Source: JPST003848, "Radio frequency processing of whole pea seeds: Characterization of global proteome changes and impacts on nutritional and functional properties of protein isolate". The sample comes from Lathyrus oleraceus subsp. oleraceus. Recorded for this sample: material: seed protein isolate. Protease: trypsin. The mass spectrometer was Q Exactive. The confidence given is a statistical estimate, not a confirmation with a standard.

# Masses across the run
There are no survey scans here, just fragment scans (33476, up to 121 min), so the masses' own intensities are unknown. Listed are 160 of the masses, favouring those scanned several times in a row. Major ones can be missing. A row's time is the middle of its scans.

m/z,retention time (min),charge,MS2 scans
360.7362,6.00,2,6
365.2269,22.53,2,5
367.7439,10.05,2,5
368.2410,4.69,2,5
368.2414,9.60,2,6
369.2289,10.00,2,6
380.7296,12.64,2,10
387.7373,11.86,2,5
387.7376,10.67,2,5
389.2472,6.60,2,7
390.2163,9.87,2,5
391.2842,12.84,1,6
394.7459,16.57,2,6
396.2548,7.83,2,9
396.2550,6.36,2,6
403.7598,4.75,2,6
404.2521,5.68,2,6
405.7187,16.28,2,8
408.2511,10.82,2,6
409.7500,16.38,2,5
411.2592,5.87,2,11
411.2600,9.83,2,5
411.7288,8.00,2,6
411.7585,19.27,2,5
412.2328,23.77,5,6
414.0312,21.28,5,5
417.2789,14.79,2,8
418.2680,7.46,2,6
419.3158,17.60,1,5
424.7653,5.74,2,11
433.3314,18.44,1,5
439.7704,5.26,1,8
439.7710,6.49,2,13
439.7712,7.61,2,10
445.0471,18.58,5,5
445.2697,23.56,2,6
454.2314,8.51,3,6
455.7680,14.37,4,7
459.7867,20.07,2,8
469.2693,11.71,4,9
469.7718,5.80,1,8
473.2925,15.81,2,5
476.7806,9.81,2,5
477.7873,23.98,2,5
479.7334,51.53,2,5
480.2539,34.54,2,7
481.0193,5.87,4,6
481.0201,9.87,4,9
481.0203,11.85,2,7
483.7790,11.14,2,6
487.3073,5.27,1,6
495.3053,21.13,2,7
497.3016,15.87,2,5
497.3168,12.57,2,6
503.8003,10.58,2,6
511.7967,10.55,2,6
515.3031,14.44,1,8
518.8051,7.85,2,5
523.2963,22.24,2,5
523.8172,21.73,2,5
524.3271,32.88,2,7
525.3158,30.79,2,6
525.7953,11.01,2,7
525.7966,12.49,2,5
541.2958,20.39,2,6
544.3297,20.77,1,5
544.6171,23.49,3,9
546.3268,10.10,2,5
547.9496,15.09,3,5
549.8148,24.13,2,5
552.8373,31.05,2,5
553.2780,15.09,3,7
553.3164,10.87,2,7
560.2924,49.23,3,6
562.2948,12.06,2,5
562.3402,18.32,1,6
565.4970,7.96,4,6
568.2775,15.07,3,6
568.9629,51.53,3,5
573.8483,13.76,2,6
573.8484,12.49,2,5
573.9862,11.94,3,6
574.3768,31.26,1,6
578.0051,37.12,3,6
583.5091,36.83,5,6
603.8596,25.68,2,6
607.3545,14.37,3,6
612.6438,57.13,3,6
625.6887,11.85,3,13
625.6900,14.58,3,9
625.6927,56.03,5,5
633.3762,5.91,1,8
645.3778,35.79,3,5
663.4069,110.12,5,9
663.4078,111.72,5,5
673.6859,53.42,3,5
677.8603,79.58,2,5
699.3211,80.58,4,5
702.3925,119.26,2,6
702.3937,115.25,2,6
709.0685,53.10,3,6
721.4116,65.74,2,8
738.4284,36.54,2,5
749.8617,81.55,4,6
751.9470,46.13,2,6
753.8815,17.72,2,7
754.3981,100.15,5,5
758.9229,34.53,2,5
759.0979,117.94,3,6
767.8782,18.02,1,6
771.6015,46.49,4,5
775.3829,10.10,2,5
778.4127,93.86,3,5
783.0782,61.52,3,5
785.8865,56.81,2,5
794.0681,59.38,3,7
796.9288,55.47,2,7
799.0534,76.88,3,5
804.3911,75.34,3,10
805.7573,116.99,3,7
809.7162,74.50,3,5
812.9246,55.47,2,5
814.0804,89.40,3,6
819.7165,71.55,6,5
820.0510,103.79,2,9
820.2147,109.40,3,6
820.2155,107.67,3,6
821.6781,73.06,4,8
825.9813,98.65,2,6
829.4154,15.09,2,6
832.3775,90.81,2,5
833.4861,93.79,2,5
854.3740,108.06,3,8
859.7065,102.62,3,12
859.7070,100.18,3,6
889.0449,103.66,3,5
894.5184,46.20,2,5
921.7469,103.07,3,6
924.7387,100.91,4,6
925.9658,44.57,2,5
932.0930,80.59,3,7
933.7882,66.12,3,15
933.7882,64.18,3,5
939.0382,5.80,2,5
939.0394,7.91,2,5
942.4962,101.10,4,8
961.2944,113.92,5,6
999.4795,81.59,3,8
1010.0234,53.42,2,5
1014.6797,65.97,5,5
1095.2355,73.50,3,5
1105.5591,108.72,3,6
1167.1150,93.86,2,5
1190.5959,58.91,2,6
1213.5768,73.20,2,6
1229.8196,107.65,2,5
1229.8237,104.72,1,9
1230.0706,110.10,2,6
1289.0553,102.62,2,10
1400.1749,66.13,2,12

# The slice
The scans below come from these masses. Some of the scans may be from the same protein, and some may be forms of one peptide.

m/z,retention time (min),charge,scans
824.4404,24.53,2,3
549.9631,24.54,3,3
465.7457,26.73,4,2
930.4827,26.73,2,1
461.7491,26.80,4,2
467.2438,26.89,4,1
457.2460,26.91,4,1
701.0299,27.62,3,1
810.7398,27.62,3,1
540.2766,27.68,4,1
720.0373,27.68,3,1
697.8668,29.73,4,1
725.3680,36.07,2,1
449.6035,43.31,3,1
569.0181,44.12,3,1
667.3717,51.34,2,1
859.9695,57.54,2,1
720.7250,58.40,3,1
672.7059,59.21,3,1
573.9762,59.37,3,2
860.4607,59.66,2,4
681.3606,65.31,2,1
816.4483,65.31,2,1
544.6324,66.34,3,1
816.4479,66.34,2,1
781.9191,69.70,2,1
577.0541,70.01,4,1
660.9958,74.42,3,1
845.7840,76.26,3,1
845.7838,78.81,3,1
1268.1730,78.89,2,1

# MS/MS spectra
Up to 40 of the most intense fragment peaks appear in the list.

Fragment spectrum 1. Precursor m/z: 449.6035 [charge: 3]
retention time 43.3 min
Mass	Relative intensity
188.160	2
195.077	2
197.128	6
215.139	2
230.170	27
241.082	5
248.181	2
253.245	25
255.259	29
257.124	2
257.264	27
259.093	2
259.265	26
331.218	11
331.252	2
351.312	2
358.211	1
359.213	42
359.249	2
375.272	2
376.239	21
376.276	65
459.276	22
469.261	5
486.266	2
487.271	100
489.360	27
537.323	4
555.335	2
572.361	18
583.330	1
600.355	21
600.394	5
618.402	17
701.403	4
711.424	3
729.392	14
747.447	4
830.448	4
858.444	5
Fragment matches: 376.276 y1, 489.360 y2, 618.402 y3, 747.447 y4, 359.213 b1, 487.271 b2, 600.355 b3, 729.392 b4, 858.444 b5, 359.249 y1-NH3, 600.394 y3-H2O, 469.261 b2-H2O, 583.330 b3-NH3, 331.218 a1, 459.276 a2, 572.361 a3, 701.403 a4, 830.448 a5, 241.082 internal-EE-H2O, 259.093 internal-EE, 230.170 whole tag
Putative peptide: (tmt)-EQIEELK(tmt)
Conf.: very high
Could also be: -
From: Convicilin (cvc, Q9M3X6)

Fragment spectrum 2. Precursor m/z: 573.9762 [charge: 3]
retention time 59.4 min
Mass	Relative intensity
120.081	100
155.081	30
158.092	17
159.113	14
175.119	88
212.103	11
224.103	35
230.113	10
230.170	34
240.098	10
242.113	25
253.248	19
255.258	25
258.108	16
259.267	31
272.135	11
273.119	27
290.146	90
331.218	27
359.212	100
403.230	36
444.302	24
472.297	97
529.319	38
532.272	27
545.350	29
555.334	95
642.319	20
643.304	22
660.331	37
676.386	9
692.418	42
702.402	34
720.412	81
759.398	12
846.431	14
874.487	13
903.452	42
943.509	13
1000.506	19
Fragment matches: 175.119 y1, 290.146 y2, 403.230 y3, 532.272 y4, 660.331 y5, 759.398 y6, 846.431 y7, 903.452 y8, 1000.506 y9, 359.212 b1, 472.297 b2, 720.412 b4, 874.487 b6, 158.092 y1-NH3, 272.135 y2-H2O, 273.119 y2-NH3, 642.319 y5-H2O, 643.304 y5-NH3, 555.334 b3-H2O, 702.402 b4-H2O, 943.509 b7-H2O, 331.218 a1, 444.302 a2, 545.350 a3, 692.418 a4, 155.081 internal-PG, 224.103 internal-PGS-H2O, 230.113 internal-QE-CO, 240.098 internal-QE-H2O, 242.113 internal-PGS, 258.108 internal-QE, 120.081 imm(F), 230.170 whole tag
Putative peptide: (tmt)-ELTFPGSVQEIN(deam)R
Conf.: very high
Could also be: -
From: Convicilin (cvc, Q9M3X6)

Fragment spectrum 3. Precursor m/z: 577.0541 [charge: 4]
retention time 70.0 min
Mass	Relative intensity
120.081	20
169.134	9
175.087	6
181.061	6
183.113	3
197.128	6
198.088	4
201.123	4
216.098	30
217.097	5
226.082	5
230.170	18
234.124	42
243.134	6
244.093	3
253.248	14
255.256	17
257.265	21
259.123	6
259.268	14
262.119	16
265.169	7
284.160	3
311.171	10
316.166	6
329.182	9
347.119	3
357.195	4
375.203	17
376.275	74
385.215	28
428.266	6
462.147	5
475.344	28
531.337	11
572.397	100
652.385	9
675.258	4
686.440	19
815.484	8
Fragment matches: 376.275 y1, 475.344 y2, 572.397 y3, 686.440 y4, 815.484 y5, 262.119 b2, 375.203 b3, 357.195 b3-H2O, 234.124 a2, 169.134 internal-PV-CO, 183.113 internal-LS-H2O, 197.128 internal-PV, 198.088 internal-SQ-H2O, 201.123 internal-LS, 216.098 internal-SQ, 226.082 internal-EN-H2O, 243.134 internal-IE, 244.093 internal-EN, 311.171 internal-NPV, 329.182 internal-ISQ, 347.119 internal-SGSD, 120.081 imm(F), 230.170 whole tag
Putative peptide: NFLSGSDDNVISQIENPVK(tmt)
Conf.: high
Could also be: -
From: Convicilin (cvc, Q9M3X6)

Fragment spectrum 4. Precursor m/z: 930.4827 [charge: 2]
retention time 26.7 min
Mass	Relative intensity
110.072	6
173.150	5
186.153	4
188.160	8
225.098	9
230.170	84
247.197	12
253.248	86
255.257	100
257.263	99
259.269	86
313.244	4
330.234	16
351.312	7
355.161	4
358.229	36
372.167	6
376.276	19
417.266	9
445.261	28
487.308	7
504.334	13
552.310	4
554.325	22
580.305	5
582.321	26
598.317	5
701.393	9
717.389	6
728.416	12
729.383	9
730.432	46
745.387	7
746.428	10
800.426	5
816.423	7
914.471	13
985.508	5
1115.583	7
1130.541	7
Fragment matches: 376.276 y1, 504.334 y2, 730.432 y4, 1115.583 y8, 358.229 b1, 445.261 b2, 598.317 b3, 745.387 b4, 816.423 b5, 1130.541 b8, 487.308 y2-NH3, 580.305 b3-H2O, 330.234 a1, 417.266 a2, 717.389 a4, 355.161 internal-PEQ, 372.167 internal-H(ox)FA, 110.072 imm(H), 230.170 whole tag
Putative peptide: (tmt)-QSH(ox)FANAEPEQK(tmt)
Conf.: low
Could also be: (tmt)-QSHFANAEP(ox)EQK(tmt) - very low
The peaks do not settle the modification site.
From: Convicilin (cvc, Q9M3X6), if the peptide is right

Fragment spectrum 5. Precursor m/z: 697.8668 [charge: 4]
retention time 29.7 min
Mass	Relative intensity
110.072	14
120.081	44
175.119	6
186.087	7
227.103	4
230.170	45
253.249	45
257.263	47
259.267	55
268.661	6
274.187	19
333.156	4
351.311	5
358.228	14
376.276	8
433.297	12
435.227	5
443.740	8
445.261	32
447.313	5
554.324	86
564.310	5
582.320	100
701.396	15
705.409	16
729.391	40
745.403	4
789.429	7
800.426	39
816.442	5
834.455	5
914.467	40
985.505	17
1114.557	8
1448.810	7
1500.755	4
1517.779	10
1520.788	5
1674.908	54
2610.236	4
Fragment matches: 376.276 y1, 433.297 y2, 705.409 y5, 834.455 y6, 1448.810 y9, 789.429 y10(2+), 1674.908 y11, 358.228 b1, 445.261 b2, 582.320 b3, 729.391 b4, 800.426 b5, 914.467 b6, 985.505 b7, 1114.557 b8, 816.442 y6-H2O, 564.310 b3-H2O, 554.324 a3, 701.396 a4, 186.087 internal-AN, 227.103 internal-EP, 333.156 internal-FAN, 110.072 imm(H), 120.081 imm(F), 230.170 whole tag
Putative peptide: (tmt)-QSHFANAEPEQK(tmt)EQ(deam)GSQGK(tmt)
Conf.: high
Could also be: (tmt)-QSHFANAEPEQ(deam)K(tmt)EQGSQGK(tmt) - very low
The peaks do not settle the modification site.
From: Convicilin (cvc, Q9M3X6)

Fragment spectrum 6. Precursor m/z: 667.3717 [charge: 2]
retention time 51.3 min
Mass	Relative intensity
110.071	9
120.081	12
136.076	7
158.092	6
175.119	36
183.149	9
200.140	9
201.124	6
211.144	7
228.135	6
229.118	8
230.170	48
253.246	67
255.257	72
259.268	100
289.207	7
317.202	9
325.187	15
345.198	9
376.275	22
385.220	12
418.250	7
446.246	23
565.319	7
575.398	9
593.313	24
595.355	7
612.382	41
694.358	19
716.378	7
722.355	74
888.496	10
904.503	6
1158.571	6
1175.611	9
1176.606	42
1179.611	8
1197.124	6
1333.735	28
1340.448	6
Fragment matches: 175.119 y1, 612.382 y5, 888.496 y7, 317.202 b1, 446.246 b2, 593.313 b3, 722.355 b4, 158.092 y1-NH3, 385.220 y3-NH3, 595.355 y5-NH3, 289.207 a1, 418.250 a2, 565.319 a3, 694.358 a4, 1333.735 parent, 325.187 internal-PIN, 120.081 imm(F), 230.170 whole tag
Putative peptide: (tmt)-SEFEPINLR
Conf.: very high
Could also be: -
From: Convicilin (cvc, Q9M3X6)

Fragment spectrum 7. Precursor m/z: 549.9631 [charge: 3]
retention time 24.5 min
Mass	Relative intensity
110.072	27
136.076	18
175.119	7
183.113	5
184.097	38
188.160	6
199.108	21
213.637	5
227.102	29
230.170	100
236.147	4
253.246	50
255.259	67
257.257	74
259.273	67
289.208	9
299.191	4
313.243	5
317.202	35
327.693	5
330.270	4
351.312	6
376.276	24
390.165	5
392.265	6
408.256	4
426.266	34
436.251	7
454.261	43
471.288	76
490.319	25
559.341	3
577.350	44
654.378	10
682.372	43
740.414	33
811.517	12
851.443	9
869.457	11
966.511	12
Fragment matches: 376.276 y1, 490.319 y2, 577.350 y3, 740.414 y4, 869.457 y5, 966.511 y6, 317.202 b1, 454.261 b2, 682.372 b3, 559.341 y3-H2O, 851.443 y5-H2O, 436.251 b2-H2O, 289.208 a1, 426.266 a2, 654.378 a3, 390.165 internal-PEY, 110.072 imm(H), 136.076 imm(Y), 230.170 whole tag
Putative peptide: (tmt)-SHK(succ)PEYSNK(tmt)
Conf.: high
Could also be: -
From: Convicilin (cvc, Q9M3X6)

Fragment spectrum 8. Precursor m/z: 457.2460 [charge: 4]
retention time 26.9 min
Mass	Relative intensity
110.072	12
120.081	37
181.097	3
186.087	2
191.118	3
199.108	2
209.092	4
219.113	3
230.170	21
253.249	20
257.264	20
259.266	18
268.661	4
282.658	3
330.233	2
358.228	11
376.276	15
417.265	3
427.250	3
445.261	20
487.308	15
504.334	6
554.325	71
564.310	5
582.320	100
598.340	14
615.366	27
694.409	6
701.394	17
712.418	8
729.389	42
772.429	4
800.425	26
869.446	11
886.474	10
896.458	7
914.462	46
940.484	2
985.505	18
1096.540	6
Fragment matches: none
Putative peptide: unassigned

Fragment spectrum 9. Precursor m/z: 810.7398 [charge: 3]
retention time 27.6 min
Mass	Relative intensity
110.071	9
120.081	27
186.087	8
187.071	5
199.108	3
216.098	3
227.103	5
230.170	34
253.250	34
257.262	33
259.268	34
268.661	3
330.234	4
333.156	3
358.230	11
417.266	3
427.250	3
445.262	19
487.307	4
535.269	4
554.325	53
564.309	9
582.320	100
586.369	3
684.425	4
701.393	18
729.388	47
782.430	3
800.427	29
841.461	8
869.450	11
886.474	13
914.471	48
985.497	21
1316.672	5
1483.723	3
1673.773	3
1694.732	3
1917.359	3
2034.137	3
Against scan 5, the neutral mass is about 358.24 Da lighter. Recurring here: that scan's b1, b2, b3, b4, b5 and b6. Moved by the same mass: scan 5's y11 to 1316.672 (y10 here).
Fragment matches: 1316.672 y10, 358.230 b1, 445.262 b2, 582.320 b3, 729.388 b4, 800.427 b5, 914.471 b6, 186.087 y2-H2O, 187.071 y2-NH3, 427.250 b2-H2O, 564.309 b3-H2O, 330.234 a1, 417.266 a2, 554.325 a3, 701.393 a4, 886.474 a6, 199.108 internal-EP-CO, 216.098 internal-SQ, 227.103 internal-EP, 333.156 internal-FAN, 487.307 internal-K(tmt)E, 841.461 internal-PEQK(tmt)E, 110.071 imm(H), 120.081 imm(F), 230.170 whole tag
Putative peptide: (tmt)-QSHFANAEPEQK(tmt)EQGSQG
Conf.: high
Could also be: -
From: Convicilin (cvc, Q9M3X6)

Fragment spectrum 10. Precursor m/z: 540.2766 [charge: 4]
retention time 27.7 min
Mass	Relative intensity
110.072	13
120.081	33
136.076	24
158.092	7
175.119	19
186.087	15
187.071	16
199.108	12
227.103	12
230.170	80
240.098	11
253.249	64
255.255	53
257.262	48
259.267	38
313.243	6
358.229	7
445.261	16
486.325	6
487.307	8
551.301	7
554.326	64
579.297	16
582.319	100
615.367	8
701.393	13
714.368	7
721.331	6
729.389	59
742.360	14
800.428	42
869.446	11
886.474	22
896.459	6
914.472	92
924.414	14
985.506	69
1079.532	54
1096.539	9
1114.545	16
Against scan 9, the neutral mass is about 272.12 Da lighter. The peaks in common include that scan's b1, b2, b3, b4, b5 and b6.
Fragment matches: 358.229 b1, 445.261 b2, 582.319 b3, 729.389 b4, 800.428 b5, 914.472 b6, 985.506 b7, 1114.545 b8, 186.087 y2-H2O, 187.071 y2-NH3, 896.459 b6-H2O, 1096.539 b8-H2O, 554.326 a3, 701.393 a4, 886.474 a6, 199.108 internal-EP-CO, 227.103 internal-EP, 486.325 internal-QK(tmt), 487.307 internal-K(tmt)E, 615.367 internal-EQK(tmt), 110.072 imm(H), 120.081 imm(F), 230.170 whole tag
Putative peptide: (tmt)-QSHFANAEPEQK(tmt)EQG
Conf.: very high
Could also be: -
From: Convicilin (cvc, Q9M3X6)

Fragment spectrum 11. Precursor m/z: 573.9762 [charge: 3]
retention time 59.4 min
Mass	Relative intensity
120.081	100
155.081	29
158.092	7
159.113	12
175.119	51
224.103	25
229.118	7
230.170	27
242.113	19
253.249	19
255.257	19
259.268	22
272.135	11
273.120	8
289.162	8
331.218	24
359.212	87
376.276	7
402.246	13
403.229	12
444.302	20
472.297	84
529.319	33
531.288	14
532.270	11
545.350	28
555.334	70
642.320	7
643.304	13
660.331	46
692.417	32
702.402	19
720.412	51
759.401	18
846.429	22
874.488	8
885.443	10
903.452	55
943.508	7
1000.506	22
Same precursor as scan 2 and at about the same time. A modification may sit on another residue here, which would move the fragments between the two sites. Recurring here: scan 2's b4, b6, y1, y5, y6, y7, y8 and y9.
Fragment matches: 175.119 y1, 289.162 y2, 402.246 y3, 531.288 y4, 660.331 y5, 759.401 y6, 846.429 y7, 903.452 y8, 1000.506 y9, 359.212 b1, 472.297 b2, 720.412 b4, 874.488 b6, 158.092 y1-NH3, 272.135 y2-NH3, 642.320 y5-H2O, 643.304 y5-NH3, 885.443 y8-H2O, 555.334 b3-H2O, 702.402 b4-H2O, 943.508 b7-H2O, 331.218 a1, 444.302 a2, 545.350 a3, 692.417 a4, 155.081 internal-PG, 224.103 internal-PGS-H2O, 229.118 internal-VQ(deam), 242.113 internal-PGS, 120.081 imm(F), 230.170 whole tag
Putative peptide: (tmt)-ELTFPGSVQ(deam)EINR
Conf.: low
Could also be: (tmt)-ELTFPGSVQEIN(deam)R - very low
The peaks do not settle the modification site.
From: Convicilin (cvc, Q9M3X6)

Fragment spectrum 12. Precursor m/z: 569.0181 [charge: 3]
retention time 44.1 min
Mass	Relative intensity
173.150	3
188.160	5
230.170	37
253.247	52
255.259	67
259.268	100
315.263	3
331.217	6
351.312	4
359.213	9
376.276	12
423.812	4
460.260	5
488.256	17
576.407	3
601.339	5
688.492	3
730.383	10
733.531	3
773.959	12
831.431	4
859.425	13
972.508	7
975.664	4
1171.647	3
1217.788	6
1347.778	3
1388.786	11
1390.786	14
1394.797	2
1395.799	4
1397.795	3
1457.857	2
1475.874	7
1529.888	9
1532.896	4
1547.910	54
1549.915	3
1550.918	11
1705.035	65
Fragment matches: 376.276 y1, 733.531 y2, 423.812 y3(2+), 975.664 y4, 1217.788 y6, 359.213 b1, 488.256 b2, 601.339 b3, 730.383 b4, 859.425 b5, 972.508 b6, 331.217 a1, 460.260 a2, 831.431 a5, 1705.035 parent, 230.170 whole tag
Putative peptide: (tmt)-EQ(deam)IEELK(tmt)K(tmt)
Conf.: very high
Could also be: -
From: Convicilin (cvc, Q9M3X6)

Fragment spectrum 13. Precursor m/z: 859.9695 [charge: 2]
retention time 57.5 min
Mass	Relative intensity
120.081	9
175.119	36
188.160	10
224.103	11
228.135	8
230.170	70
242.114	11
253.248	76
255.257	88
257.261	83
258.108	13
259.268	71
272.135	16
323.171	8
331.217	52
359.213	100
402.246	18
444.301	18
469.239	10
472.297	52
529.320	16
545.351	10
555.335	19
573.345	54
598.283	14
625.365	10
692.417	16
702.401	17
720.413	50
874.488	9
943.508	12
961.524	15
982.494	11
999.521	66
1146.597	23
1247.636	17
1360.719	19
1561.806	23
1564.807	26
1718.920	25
Against scan 2, the neutral mass is about 0.98 Da lighter. Shared peaks include scan 2's b1, b2, b4, b6 and y1. Moved by the same mass: scan 2's y3 to 402.246, y9 to 999.521.
Fragment matches: 175.119 y1, 402.246 y3, 999.521 y9, 1146.597 y10, 1247.636 y11, 1360.719 y12, 359.213 b1, 472.297 b2, 573.345 b3, 720.413 b4, 874.488 b6, 961.524 b7, 272.135 y2-NH3, 982.494 y9-NH3, 555.335 b3-H2O, 702.401 b4-H2O, 943.508 b7-H2O, 331.217 a1, 444.301 a2, 545.351 a3, 692.417 a4, 1718.920 parent, 224.103 internal-PGS-H2O, 228.135 internal-VQ, 242.114 internal-PGS, 258.108 internal-QE, 469.239 internal-PGSVQ, 598.283 internal-PGSVQE, 120.081 imm(F), 230.170 whole tag
Putative peptide: (tmt)-ELTFPGSVQEINR
Conf.: very high
Could also be: -
From: Convicilin (cvc, Q9M3X6)

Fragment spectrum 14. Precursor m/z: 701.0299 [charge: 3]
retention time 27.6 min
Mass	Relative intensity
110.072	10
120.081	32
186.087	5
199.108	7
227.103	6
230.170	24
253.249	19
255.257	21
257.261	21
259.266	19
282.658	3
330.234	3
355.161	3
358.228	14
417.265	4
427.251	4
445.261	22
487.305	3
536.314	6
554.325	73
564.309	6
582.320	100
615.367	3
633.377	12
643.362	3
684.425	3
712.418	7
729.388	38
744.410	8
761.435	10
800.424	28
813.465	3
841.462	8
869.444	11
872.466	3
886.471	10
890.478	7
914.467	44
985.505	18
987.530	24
Against scan 10, the neutral mass is about 57.01 Da lighter. The peaks in common include that scan's b1, b2, b3, b4, b5, b6 and b7.
Fragment matches: 633.377 y3, 761.435 y4, 890.478 y5, 987.530 y6, 358.228 b1, 445.261 b2, 582.320 b3, 729.388 b4, 800.424 b5, 914.467 b6, 985.505 b7, 615.367 y3-H2O, 744.410 y4-NH3, 872.466 y5-H2O, 427.251 b2-H2O, 564.309 b3-H2O, 282.658 b3-H2O(2+), 330.234 a1, 417.265 a2, 554.325 a3, 886.471 a6, 186.087 internal-AN, 199.108 internal-EP-CO, 227.103 internal-EP, 355.161 internal-PEQ, 487.305 internal-K(tmt)E, 712.418 internal-PEQK(tmt), 841.462 internal-PEQK(tmt)E, 110.072 imm(H), 120.081 imm(F), 230.170 whole tag
Putative peptide: (tmt)-QSHFANAEPEQK(tmt)EQ
Conf.: very high
Could also be: -
From: Convicilin (cvc, Q9M3X6)

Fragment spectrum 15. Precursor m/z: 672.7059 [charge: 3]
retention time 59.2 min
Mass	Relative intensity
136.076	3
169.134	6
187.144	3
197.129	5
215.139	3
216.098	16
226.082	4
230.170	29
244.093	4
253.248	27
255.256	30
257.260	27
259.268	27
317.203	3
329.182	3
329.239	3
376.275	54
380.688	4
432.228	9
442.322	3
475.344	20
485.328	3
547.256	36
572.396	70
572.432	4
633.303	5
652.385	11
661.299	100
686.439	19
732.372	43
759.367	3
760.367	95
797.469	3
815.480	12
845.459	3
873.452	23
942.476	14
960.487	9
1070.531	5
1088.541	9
Against scan 3, this peptide measures about 289.09 Da lighter. Recurring here: that scan's y1, y2, y3, y4 and y5.
Fragment matches: 376.275 y1, 475.344 y2, 572.396 y3, 686.439 y4, 815.480 y5, 317.203 b1, 432.228 b2, 547.256 b3, 661.299 b4, 760.367 b5, 873.452 b6, 960.487 b7, 1088.541 b8, 797.469 y5-H2O, 942.476 b7-H2O, 1070.531 b8-H2O, 633.303 a4, 732.372 a5, 845.459 a6, 169.134 internal-PV-CO, 197.129 internal-PV, 216.098 internal-SQ, 226.082 internal-EN-H2O, 244.093 internal-EN, 329.182 internal-ISQ, 230.170 whole tag
Putative peptide: (tmt)-SDDNVISQIENPVK(tmt)
Conf.: very high
Could also be: -
From: Convicilin (cvc, Q9M3X6)

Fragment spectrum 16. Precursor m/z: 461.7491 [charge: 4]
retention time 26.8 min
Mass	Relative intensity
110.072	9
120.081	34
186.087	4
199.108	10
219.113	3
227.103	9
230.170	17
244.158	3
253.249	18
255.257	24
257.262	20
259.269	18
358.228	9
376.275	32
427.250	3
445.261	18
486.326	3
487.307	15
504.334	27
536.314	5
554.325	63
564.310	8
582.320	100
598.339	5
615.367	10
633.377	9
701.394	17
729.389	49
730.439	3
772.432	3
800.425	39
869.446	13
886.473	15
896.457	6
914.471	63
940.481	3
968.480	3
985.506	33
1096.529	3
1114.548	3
Against scan 14, this peptide measures about 257.10 Da lighter. The peaks in common include that scan's b1, b2, b3, b4, b5, b6 and b7. Shifted by that mass: scan 14's y3 to 376.275 (y1 here), y4 to 504.334 (y2 here), y5 to 633.377 (y3 here).
Fragment matches: 376.275 y1, 504.334 y2, 633.377 y3, 358.228 b1, 445.261 b2, 582.320 b3, 729.389 b4, 800.425 b5, 914.471 b6, 985.506 b7, 1114.548 b8, 486.326 y2-H2O, 487.307 y2-NH3, 244.158 y2-NH3(2+), 615.367 y3-H2O, 427.250 b2-H2O, 564.310 b3-H2O, 896.457 b6-H2O, 968.480 b7-NH3, 1096.529 b8-H2O, 554.325 a3, 701.394 a4, 772.432 a5, 886.473 a6, 186.087 internal-AN, 199.108 internal-EP-CO, 219.113 internal-FA, 227.103 internal-EP, 110.072 imm(H), 120.081 imm(F), 230.170 whole tag
Putative peptide: (tmt)-QSHFANAEPEQK(tmt)
Conf.: very high
Could also be: -
From: Convicilin (cvc, Q9M3X6)

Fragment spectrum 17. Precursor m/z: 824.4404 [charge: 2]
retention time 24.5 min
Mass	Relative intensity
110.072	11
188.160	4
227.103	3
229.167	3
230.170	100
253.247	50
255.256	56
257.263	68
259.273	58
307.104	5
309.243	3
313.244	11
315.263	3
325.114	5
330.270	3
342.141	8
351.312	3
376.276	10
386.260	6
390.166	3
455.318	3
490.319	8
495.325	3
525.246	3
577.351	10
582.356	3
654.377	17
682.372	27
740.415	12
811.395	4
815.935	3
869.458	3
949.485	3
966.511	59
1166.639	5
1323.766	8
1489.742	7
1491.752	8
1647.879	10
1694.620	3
The same neutral mass as scan 7, at another charge and at about the same time. Recurring here: that scan's b3, y1, y2, y3, y4, y5 and y6.
Fragment matches: 376.276 y1, 490.319 y2, 577.351 y3, 740.415 y4, 869.458 y5, 966.511 y6, 682.372 b3, 949.485 y6-NH3, 654.377 a3, 815.935 parent-NH3(2+), 1647.879 parent, 390.166 internal-PEY, 110.072 imm(H), 230.170 whole tag
Putative peptide: (tmt)-SHK(succ)PEYSNK(tmt)
Conf.: high
Could also be: -
From: Convicilin (cvc, Q9M3X6)

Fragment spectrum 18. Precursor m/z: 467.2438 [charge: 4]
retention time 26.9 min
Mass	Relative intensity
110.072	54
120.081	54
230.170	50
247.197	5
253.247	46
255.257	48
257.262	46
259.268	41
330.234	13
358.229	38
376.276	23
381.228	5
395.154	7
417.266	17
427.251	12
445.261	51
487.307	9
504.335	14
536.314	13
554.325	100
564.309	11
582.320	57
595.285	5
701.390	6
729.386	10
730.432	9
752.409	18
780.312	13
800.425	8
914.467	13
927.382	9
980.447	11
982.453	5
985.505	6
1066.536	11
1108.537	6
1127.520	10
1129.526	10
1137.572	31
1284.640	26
Compared with scan 16, this peptide measures about 21.98 Da heavier. Recurring here: scan 16's b2, b3, b4, b5, b6, b7, y1 and y2.
Fragment matches: 376.276 y1, 504.335 y2, 730.432 y4, 1066.536 y7, 1137.572 y8, 1284.640 y9, 358.229 b1, 445.261 b2, 582.320 b3, 729.386 b4, 800.425 b5, 914.467 b6, 985.505 b7, 487.307 y2-NH3, 427.251 b2-H2O, 564.309 b3-H2O, 330.234 a1, 417.266 a2, 554.325 a3, 701.390 a4, 110.072 imm(H), 120.081 imm(F), 230.170 whole tag
Putative peptide: (tmt)-QSHFANAEPEQK(tmt), carrying a sodium ion in place of a proton (+21.982 Da) at an undetermined site
Conf.: high
Could also be: -
From: Convicilin (cvc, Q9M3X6)

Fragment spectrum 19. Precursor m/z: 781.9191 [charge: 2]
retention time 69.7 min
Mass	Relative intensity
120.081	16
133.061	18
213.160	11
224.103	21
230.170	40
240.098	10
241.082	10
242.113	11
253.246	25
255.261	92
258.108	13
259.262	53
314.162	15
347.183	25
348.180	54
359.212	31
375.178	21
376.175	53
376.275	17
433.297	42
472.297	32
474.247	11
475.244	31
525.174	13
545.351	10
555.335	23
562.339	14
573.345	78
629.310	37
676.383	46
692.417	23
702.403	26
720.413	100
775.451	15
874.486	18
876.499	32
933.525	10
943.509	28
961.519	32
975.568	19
Relative to scan 13, this peptide measures about 156.10 Da lighter. The peaks in common include scan 13's b1, b2, b3, b4, b6 and b7.
Fragment matches: 133.061 y1, 359.212 b1, 472.297 b2, 573.345 b3, 720.413 b4, 874.486 b6, 961.519 b7, 555.335 b3-H2O, 702.403 b4-H2O, 943.509 b7-H2O, 545.351 a3, 692.417 a4, 933.525 a7, 224.103 internal-PGS-H2O, 242.113 internal-PGS, 120.081 imm(F), 230.170 whole tag
Putative peptide: (tmt)-ELTFPGSVQEIN
Conf.: very high
Could also be: -
From: Convicilin (cvc, Q9M3X6)

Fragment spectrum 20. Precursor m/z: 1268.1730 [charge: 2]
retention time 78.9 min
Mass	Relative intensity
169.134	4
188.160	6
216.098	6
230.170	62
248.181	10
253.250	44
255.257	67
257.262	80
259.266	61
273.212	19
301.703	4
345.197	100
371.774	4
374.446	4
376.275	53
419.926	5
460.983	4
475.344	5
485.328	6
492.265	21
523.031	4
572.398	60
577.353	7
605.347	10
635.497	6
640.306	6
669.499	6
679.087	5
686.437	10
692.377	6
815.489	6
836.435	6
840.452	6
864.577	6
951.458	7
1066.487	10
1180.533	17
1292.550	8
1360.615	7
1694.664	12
Against scan 3, the neutral mass is about 230.14 Da heavier. The peaks in common include scan 3's y1, y2, y3, y4 and y5. Moved by the same mass: that scan's b2 to 492.265, b3 to 605.347.
Fragment matches: 376.275 y1, 475.344 y2, 572.398 y3, 686.437 y4, 815.489 y5, 345.197 b1, 492.265 b2, 605.347 b3, 692.377 b4, 836.435 b6, 951.458 b7, 1066.487 b8, 1180.533 b9, 577.353 a3, 216.098 internal-SQ, 230.170 whole tag
Putative peptide: (tmt)-N(deam)FLSGSDDNVISQIENPVK(tmt)
Conf.: very high
Could also be: -
From: Convicilin (cvc, Q9M3X6)

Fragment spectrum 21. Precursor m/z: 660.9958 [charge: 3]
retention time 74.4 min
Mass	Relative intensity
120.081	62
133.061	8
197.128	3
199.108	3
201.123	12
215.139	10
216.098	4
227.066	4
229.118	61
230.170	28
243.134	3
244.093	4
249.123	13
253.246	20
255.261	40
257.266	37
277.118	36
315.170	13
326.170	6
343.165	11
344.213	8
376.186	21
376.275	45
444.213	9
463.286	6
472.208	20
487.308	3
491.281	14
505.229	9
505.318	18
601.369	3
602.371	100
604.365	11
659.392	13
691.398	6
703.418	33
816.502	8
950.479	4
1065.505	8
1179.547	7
Fragment matches: 133.061 y1, 344.213 b1, 491.281 b2, 604.365 b3, 691.398 b4, 950.479 b7, 1065.505 b8, 1179.547 b9, 244.093 y2-H2O, 463.286 a2, 120.081 imm(F), 230.170 whole tag
Putative peptide: (tmt)-NFLSGSDDNVISQIEN
Conf.: high
Could also be: -
From: Convicilin (cvc, Q9M3X6)

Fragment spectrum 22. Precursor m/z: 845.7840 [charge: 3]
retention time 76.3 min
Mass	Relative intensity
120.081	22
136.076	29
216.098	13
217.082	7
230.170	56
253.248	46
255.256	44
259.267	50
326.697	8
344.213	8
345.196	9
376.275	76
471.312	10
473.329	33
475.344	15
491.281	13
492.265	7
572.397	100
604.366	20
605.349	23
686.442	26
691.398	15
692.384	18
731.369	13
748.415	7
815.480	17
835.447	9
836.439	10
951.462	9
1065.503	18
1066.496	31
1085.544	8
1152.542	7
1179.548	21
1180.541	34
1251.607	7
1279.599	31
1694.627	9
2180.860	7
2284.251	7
Fragment matches: 376.275 y1, 475.344 y2, 572.397 y3, 686.442 y4, 815.480 y5, 344.213 b1, 491.281 b2, 604.366 b3, 691.398 b4, 748.415 b5, 835.447 b6, 1065.503 b8, 1180.541 b9, 1279.599 b10, 1152.542 a9, 1251.607 a10, 216.098 internal-SQ, 120.081 imm(F), 230.170 whole tag
Putative peptide: (tmt)-NFLSGSDDN(deam)VISQIENPVK(tmt)
Conf.: low
Could also be: (tmt)-N(deam)FLSGSDDNVISQIENPVK(tmt) - very low
The peaks do not settle the modification site.
From: Convicilin (cvc, Q9M3X6), if the peptide is right

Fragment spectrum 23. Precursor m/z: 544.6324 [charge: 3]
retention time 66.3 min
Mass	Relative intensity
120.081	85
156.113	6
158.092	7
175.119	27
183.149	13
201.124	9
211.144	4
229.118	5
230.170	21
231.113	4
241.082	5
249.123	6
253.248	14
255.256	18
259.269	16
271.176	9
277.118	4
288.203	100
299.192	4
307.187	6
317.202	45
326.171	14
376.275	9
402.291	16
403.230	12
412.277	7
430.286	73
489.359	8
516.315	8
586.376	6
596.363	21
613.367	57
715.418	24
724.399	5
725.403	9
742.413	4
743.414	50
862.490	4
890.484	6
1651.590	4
Fragment matches: 175.119 y1, 288.203 y2, 403.230 y3, 516.315 y4, 613.367 y5, 307.187 y5(2+), 742.413 y6, 317.202 b1, 430.286 b2, 743.414 b5, 890.484 b6, 158.092 y1-NH3, 271.176 y2-NH3, 724.399 y6-H2O, 412.277 b2-H2O, 596.363 b4-H2O, 725.403 b5-H2O, 402.291 a2, 715.418 a5, 862.490 a6, 183.149 internal-LP-CO, 201.124 internal-IN(deam)-CO, 211.144 internal-LP, 229.118 internal-IN(deam), 249.123 internal-EF-CO, 277.118 internal-EF, 326.171 internal-PIN(deam), 120.081 imm(F), 230.170 whole tag
Putative peptide: (tmt)-SLPSEFEPIN(deam)LR
Conf.: very high
Could also be: -
From: Convicilin (cvc, Q9M3X6)

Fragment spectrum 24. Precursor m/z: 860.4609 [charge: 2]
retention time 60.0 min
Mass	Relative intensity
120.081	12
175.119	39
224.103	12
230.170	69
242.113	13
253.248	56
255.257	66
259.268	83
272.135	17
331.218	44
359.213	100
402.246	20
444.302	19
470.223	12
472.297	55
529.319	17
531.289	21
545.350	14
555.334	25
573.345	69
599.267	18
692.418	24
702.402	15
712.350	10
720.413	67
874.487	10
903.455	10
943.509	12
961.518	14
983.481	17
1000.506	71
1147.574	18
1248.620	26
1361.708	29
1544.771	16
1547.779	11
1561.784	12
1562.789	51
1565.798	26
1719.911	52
Same neutral mass as scan 2, in a different charge state. A modification may sit on another residue here, which would move the fragments between the two sites. Shared peaks include scan 2's b1, b2, b4, b6, y1, y8 and y9.
Fragment matches: 175.119 y1, 402.246 y3, 531.289 y4, 903.455 y8, 1000.506 y9, 1147.574 y10, 1248.620 y11, 1361.708 y12, 359.213 b1, 472.297 b2, 573.345 b3, 720.413 b4, 874.487 b6, 961.518 b7, 272.135 y2-NH3, 983.481 y9-NH3, 555.334 b3-H2O, 702.402 b4-H2O, 943.509 b7-H2O, 331.218 a1, 444.302 a2, 545.350 a3, 692.418 a4, 1719.911 parent, 224.103 internal-PGS-H2O, 242.113 internal-PGS, 470.223 internal-PGSVQ(deam), 599.267 internal-PGSVQ(deam)E, 120.081 imm(F), 230.170 whole tag
Putative peptide: (tmt)-ELTFPGSVQ(deam)EINR
Conf.: very high
Could also be: -
From: Convicilin (cvc, Q9M3X6)

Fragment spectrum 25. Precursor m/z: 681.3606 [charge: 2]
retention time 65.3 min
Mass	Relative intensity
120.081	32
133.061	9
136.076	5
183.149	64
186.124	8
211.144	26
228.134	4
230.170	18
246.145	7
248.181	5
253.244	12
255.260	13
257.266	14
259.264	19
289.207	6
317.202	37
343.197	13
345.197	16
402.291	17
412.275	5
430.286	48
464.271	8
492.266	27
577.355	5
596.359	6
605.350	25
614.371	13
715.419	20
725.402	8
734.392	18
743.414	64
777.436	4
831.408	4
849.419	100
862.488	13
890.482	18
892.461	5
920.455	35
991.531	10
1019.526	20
Relative to scan 23, this peptide measures about 270.17 Da lighter. The peaks in common include scan 23's b1, b2, b5 and b6. Shifted by that mass: scan 23's y3 to 133.061 (y1 here), y4 to 246.145 (y2 here), y5 to 343.197 (y3 here).
Fragment matches: 133.061 y1, 246.145 y2, 343.197 y3, 317.202 b1, 430.286 b2, 614.371 b4, 743.414 b5, 890.482 b6, 1019.526 b7, 228.134 y2-H2O, 412.275 b2-H2O, 596.359 b4-H2O, 725.402 b5-H2O, 289.207 a1, 402.291 a2, 715.419 a5, 862.488 a6, 991.531 a7, 120.081 imm(F), 230.170 whole tag
Putative peptide: (tmt)-SLPSEFEPIN
Conf.: very high
Could also be: -
From: Convicilin (cvc, Q9M3X6)

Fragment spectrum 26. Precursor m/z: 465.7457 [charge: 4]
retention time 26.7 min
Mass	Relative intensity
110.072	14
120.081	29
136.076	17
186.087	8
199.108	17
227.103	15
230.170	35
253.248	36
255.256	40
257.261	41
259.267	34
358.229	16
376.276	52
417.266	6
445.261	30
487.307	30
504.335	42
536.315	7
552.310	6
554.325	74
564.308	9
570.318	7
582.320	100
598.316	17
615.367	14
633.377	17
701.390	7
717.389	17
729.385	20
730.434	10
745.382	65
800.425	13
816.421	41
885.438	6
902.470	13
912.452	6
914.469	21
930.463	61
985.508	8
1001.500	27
Fragment matches: 376.276 y1, 504.335 y2, 633.377 y3, 730.434 y4, 358.229 b1, 445.261 b2, 598.316 b3, 745.382 b4, 816.421 b5, 930.463 b6, 1001.500 b7, 487.307 y2-NH3, 615.367 y3-H2O, 912.452 b6-H2O, 417.266 a2, 570.318 a3, 717.389 a4, 902.470 a6, 186.087 internal-AN, 199.108 internal-EP-CO, 227.103 internal-EP, 110.072 imm(H), 120.081 imm(F), 230.170 whole tag
Putative peptide: (tmt)-QSH(ox)FANAEPEQK(tmt)
Conf.: low
Could also be: -
From: Convicilin (cvc, Q9M3X6), if the peptide is right

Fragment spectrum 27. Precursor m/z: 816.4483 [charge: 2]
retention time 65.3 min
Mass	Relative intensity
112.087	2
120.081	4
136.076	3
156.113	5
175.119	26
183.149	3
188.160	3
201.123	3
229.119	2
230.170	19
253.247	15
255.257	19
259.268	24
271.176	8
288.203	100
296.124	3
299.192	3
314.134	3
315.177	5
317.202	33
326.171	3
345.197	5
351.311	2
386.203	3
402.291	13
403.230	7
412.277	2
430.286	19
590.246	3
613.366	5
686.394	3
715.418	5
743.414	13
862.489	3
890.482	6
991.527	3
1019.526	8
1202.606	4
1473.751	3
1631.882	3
The same neutral mass as scan 23, in a different charge state. The peaks in common include that scan's b1, b2, b5, b6, y1, y2, y3 and y5.
Fragment matches: 175.119 y1, 288.203 y2, 403.230 y3, 613.366 y5, 1202.606 y10, 317.202 b1, 430.286 b2, 743.414 b5, 890.482 b6, 1019.526 b7, 271.176 y2-NH3, 386.203 y3-NH3, 412.277 b2-H2O, 402.291 a2, 715.418 a5, 862.489 a6, 991.527 a7, 1631.882 parent, 201.123 internal-IN(deam)-CO, 229.119 internal-IN(deam), 296.124 internal-PSE-H2O, 314.134 internal-PSE, 326.171 internal-PIN(deam), 590.246 internal-PSEFE, 112.087 imm(R-NH3), 120.081 imm(F), 230.170 whole tag
Putative peptide: (tmt)-SLPSEFEPIN(deam)LR
Conf.: very high
Could also be: -
From: Convicilin (cvc, Q9M3X6)

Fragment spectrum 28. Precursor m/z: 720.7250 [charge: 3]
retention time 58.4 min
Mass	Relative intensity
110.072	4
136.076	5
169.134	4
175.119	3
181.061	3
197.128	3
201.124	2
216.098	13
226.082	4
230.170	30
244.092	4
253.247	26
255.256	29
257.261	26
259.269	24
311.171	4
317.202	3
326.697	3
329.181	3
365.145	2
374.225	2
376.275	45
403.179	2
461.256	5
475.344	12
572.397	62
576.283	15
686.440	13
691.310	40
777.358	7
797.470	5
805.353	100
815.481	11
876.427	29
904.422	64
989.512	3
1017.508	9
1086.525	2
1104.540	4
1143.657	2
Relative to scan 15, the neutral mass is about 144.06 Da heavier. Shared peaks include scan 15's b1, y1, y2, y3, y4 and y5. Moved by the same mass: scan 15's b2 to 576.283 (b4 here), b3 to 691.310 (b5 here), b4 to 805.353 (b6 here), b5 to 904.422 (b7 here), b6 to 1017.508 (b8 here).
Fragment matches: 376.275 y1, 475.344 y2, 572.397 y3, 686.440 y4, 815.481 y5, 1143.657 y8, 317.202 b1, 374.225 b2, 461.256 b3, 576.283 b4, 691.310 b5, 805.353 b6, 904.422 b7, 1017.508 b8, 1104.540 b9, 797.470 y5-H2O, 1086.525 b9-H2O, 777.358 a6, 876.427 a7, 989.512 a8, 169.134 internal-PV-CO, 197.128 internal-PV, 201.124 internal-IS, 216.098 internal-SQ, 226.082 internal-EN-H2O, 244.092 internal-EN, 311.171 internal-NPV, 329.181 internal-ISQ, 230.170 whole tag
Putative peptide: (tmt)-SGSDDNVISQIENPVK(tmt)
Conf.: very high
Could also be: -
From: Convicilin (cvc, Q9M3X6)

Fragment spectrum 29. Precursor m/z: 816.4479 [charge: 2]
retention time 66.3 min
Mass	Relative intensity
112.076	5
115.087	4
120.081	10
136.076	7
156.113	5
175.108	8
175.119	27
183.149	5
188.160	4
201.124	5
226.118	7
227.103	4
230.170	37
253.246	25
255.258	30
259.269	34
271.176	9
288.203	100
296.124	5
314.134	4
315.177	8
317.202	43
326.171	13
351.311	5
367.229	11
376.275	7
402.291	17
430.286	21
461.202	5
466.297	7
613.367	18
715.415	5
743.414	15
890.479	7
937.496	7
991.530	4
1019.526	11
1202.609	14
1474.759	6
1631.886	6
The same precursor as scan 27. The peaks in common include scan 27's b2, b5, b6, b7, y1, y2, y5 and y10.
Fragment matches: 175.119 y1, 288.203 y2, 613.367 y5, 1202.609 y10, 317.202 b1, 430.286 b2, 743.414 b5, 890.479 b6, 1019.526 b7, 271.176 y2-NH3, 402.291 a2, 715.415 a5, 991.530 a7, 1631.886 parent, 227.103 internal-EP, 296.124 internal-PSE-H2O, 314.134 internal-PSE, 326.171 internal-PIN(deam), 461.202 internal-PSEF, 120.081 imm(F), 230.170 whole tag
Putative peptide: (tmt)-SLPSEFEPIN(deam)LR
Conf.: very high
Could also be: -
From: Convicilin (cvc, Q9M3X6)

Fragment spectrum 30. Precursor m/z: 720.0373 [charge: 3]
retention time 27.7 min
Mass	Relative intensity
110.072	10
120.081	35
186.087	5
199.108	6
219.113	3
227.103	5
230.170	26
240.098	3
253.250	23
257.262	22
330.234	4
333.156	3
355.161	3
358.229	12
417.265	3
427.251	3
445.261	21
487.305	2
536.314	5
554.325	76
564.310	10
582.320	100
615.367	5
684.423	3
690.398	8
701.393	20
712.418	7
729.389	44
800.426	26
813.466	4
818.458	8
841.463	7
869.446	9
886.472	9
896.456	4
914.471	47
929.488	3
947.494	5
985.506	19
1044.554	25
Same neutral mass as scan 10, at another charge and at about the same time. Shared peaks include scan 10's b1, b2, b3, b4, b5, b6 and b7.
Fragment matches: 690.398 y4, 818.458 y5, 947.494 y6, 1044.554 y7, 358.229 b1, 445.261 b2, 582.320 b3, 729.389 b4, 800.426 b5, 914.471 b6, 985.506 b7, 186.087 y2-H2O, 929.488 y6-H2O, 427.251 b2-H2O, 564.310 b3-H2O, 896.456 b6-H2O, 330.234 a1, 417.265 a2, 554.325 a3, 701.393 a4, 886.472 a6, 199.108 internal-EP-CO, 219.113 internal-FA, 227.103 internal-EP, 333.156 internal-FAN, 355.161 internal-PEQ, 487.305 internal-K(tmt)E, 615.367 internal-EQK(tmt), 712.418 internal-PEQK(tmt), 841.463 internal-PEQK(tmt)E, 110.072 imm(H), 120.081 imm(F), 230.170 whole tag
Putative peptide: (tmt)-QSHFANAEPEQK(tmt)EQG
Conf.: very high
Could also be: -
From: Convicilin (cvc, Q9M3X6)

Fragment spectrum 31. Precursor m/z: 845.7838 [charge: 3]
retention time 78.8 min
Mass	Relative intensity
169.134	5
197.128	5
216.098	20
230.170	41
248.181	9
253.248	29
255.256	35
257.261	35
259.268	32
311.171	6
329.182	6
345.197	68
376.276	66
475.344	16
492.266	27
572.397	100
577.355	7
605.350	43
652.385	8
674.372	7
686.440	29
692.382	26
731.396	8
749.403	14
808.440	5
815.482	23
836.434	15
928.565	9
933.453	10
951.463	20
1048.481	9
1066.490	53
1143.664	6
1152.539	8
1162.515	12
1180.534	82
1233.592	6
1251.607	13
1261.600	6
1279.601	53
Same neutral mass as scan 20, at another charge and at about the same time. Recurring here: that scan's b7, b8, b9, y1, y2, y3, y4 and y5.
Fragment matches: 376.276 y1, 475.344 y2, 572.397 y3, 686.440 y4, 815.482 y5, 928.565 y6, 1143.664 y8, 345.197 b1, 492.266 b2, 605.350 b3, 692.382 b4, 749.403 b5, 836.434 b6, 951.463 b7, 1066.490 b8, 1180.534 b9, 1279.601 b10, 674.372 b4-H2O, 731.396 b5-H2O, 933.453 b7-H2O, 1048.481 b8-H2O, 1162.515 b9-H2O, 1261.600 b10-H2O, 577.355 a3, 808.440 a6, 1152.539 a9, 1251.607 a10, 169.134 internal-PV-CO, 197.128 internal-PV, 216.098 internal-SQ, 311.171 internal-NPV, 329.182 internal-ISQ, 230.170 whole tag
Putative peptide: (tmt)-N(deam)FLSGSDDNVISQIENPVK(tmt)
Conf.: very high
Could also be: -
From: Convicilin (cvc, Q9M3X6)

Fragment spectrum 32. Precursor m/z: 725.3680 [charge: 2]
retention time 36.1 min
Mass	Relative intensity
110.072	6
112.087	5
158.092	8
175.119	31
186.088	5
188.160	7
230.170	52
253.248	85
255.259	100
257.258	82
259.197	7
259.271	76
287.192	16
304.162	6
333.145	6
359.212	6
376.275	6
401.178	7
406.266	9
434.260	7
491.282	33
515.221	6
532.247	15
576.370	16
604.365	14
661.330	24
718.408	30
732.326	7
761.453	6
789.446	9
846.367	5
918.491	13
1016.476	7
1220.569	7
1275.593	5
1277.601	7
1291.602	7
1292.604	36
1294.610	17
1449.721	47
Fragment matches: 175.119 y1, 304.162 y2, 532.247 y4, 732.326 y6, 846.367 y7, 1016.476 y9, 287.192 b1, 434.260 b2, 491.282 b3, 604.365 b4, 718.408 b5, 789.446 b6, 918.491 b7, 158.092 y1-NH3, 401.178 y3-NH3, 515.221 y4-NH3, 259.197 a1, 406.266 a2, 576.370 a4, 761.453 a6, 1449.721 parent, 112.087 imm(R-NH3), 230.170 whole tag
Putative peptide: (tmt)-GFGINAENNER
Conf.: very high
Could also be: -
From: Convicilin (cvc, Q9M3X6)

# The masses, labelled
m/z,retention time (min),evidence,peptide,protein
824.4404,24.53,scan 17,(tmt)-SHK(succ)PEYSNK(tmt),cvc
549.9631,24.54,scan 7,(tmt)-SHK(succ)PEYSNK(tmt),cvc
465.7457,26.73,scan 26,(tmt)-QSH(ox)FANAEPEQK(tmt) (only a guess),"cvc, if the peptide is right"
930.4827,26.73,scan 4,(tmt)-QSH(ox)FANAEPEQK(tmt) (uncertain),"cvc, if the peptide is right"
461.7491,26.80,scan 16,(tmt)-QSHFANAEPEQK(tmt),cvc
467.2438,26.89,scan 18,(tmt)-QSHFANAEPEQK(tmt) with a sodium ion in place of a proton (+21.982 Da); the site is not settled,cvc
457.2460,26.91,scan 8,no label,-
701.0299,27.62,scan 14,(tmt)-QSHFANAEPEQK(tmt)EQ,cvc
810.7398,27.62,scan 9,(tmt)-QSHFANAEPEQK(tmt)EQGSQG,cvc
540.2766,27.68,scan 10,(tmt)-QSHFANAEPEQK(tmt)EQG,cvc
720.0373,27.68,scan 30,(tmt)-QSHFANAEPEQK(tmt)EQG,cvc
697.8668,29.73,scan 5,(tmt)-QSHFANAEPEQK(tmt)EQ(deam)GSQGK(tmt) (site uncertain),cvc
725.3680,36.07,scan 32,(tmt)-GFGINAENNER,cvc
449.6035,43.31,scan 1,(tmt)-EQIEELK(tmt),cvc
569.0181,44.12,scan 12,(tmt)-EQ(deam)IEELK(tmt)K(tmt),cvc
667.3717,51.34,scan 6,(tmt)-SEFEPINLR,cvc
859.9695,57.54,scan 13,(tmt)-ELTFPGSVQEINR,cvc
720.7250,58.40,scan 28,(tmt)-SGSDDNVISQIENPVK(tmt),cvc
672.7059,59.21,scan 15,(tmt)-SDDNVISQIENPVK(tmt),cvc
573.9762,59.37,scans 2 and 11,(tmt)-ELTFPGSVQEIN(deam)R,cvc
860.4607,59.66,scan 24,(tmt)-ELTFPGSVQ(deam)EINR,cvc
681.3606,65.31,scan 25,(tmt)-SLPSEFEPIN,cvc
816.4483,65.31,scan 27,(tmt)-SLPSEFEPIN(deam)LR,cvc
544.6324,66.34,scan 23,(tmt)-SLPSEFEPIN(deam)LR,cvc
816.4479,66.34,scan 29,(tmt)-SLPSEFEPIN(deam)LR,cvc
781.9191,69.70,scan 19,(tmt)-ELTFPGSVQEIN,cvc
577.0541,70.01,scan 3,NFLSGSDDNVISQIENPVK(tmt),cvc
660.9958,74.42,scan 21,(tmt)-NFLSGSDDNVISQIEN,cvc
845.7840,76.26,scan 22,(tmt)-NFLSGSDDN(deam)VISQIENPVK(tmt) (only a guess),"cvc, if the peptide is right"
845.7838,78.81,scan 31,(tmt)-N(deam)FLSGSDDNVISQIENPVK(tmt),cvc
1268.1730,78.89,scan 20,(tmt)-N(deam)FLSGSDDNVISQIENPVK(tmt),cvc

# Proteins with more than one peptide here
- Scans 1, 2, 3, 5, 6, 7, 9, 10, 11, 12, 13, 14, 15, 16, 17, 18, 19, 20, 21, 23, 24, 25, 27, 28, 29, 30, 31 and 32: 18 peptides of Convicilin (cvc, Q9M3X6). These scans cover residues 388-395, 404-424, 534-576 and 583-601 of its 613 residues. Scans 4, 22 and 26 may belong here too.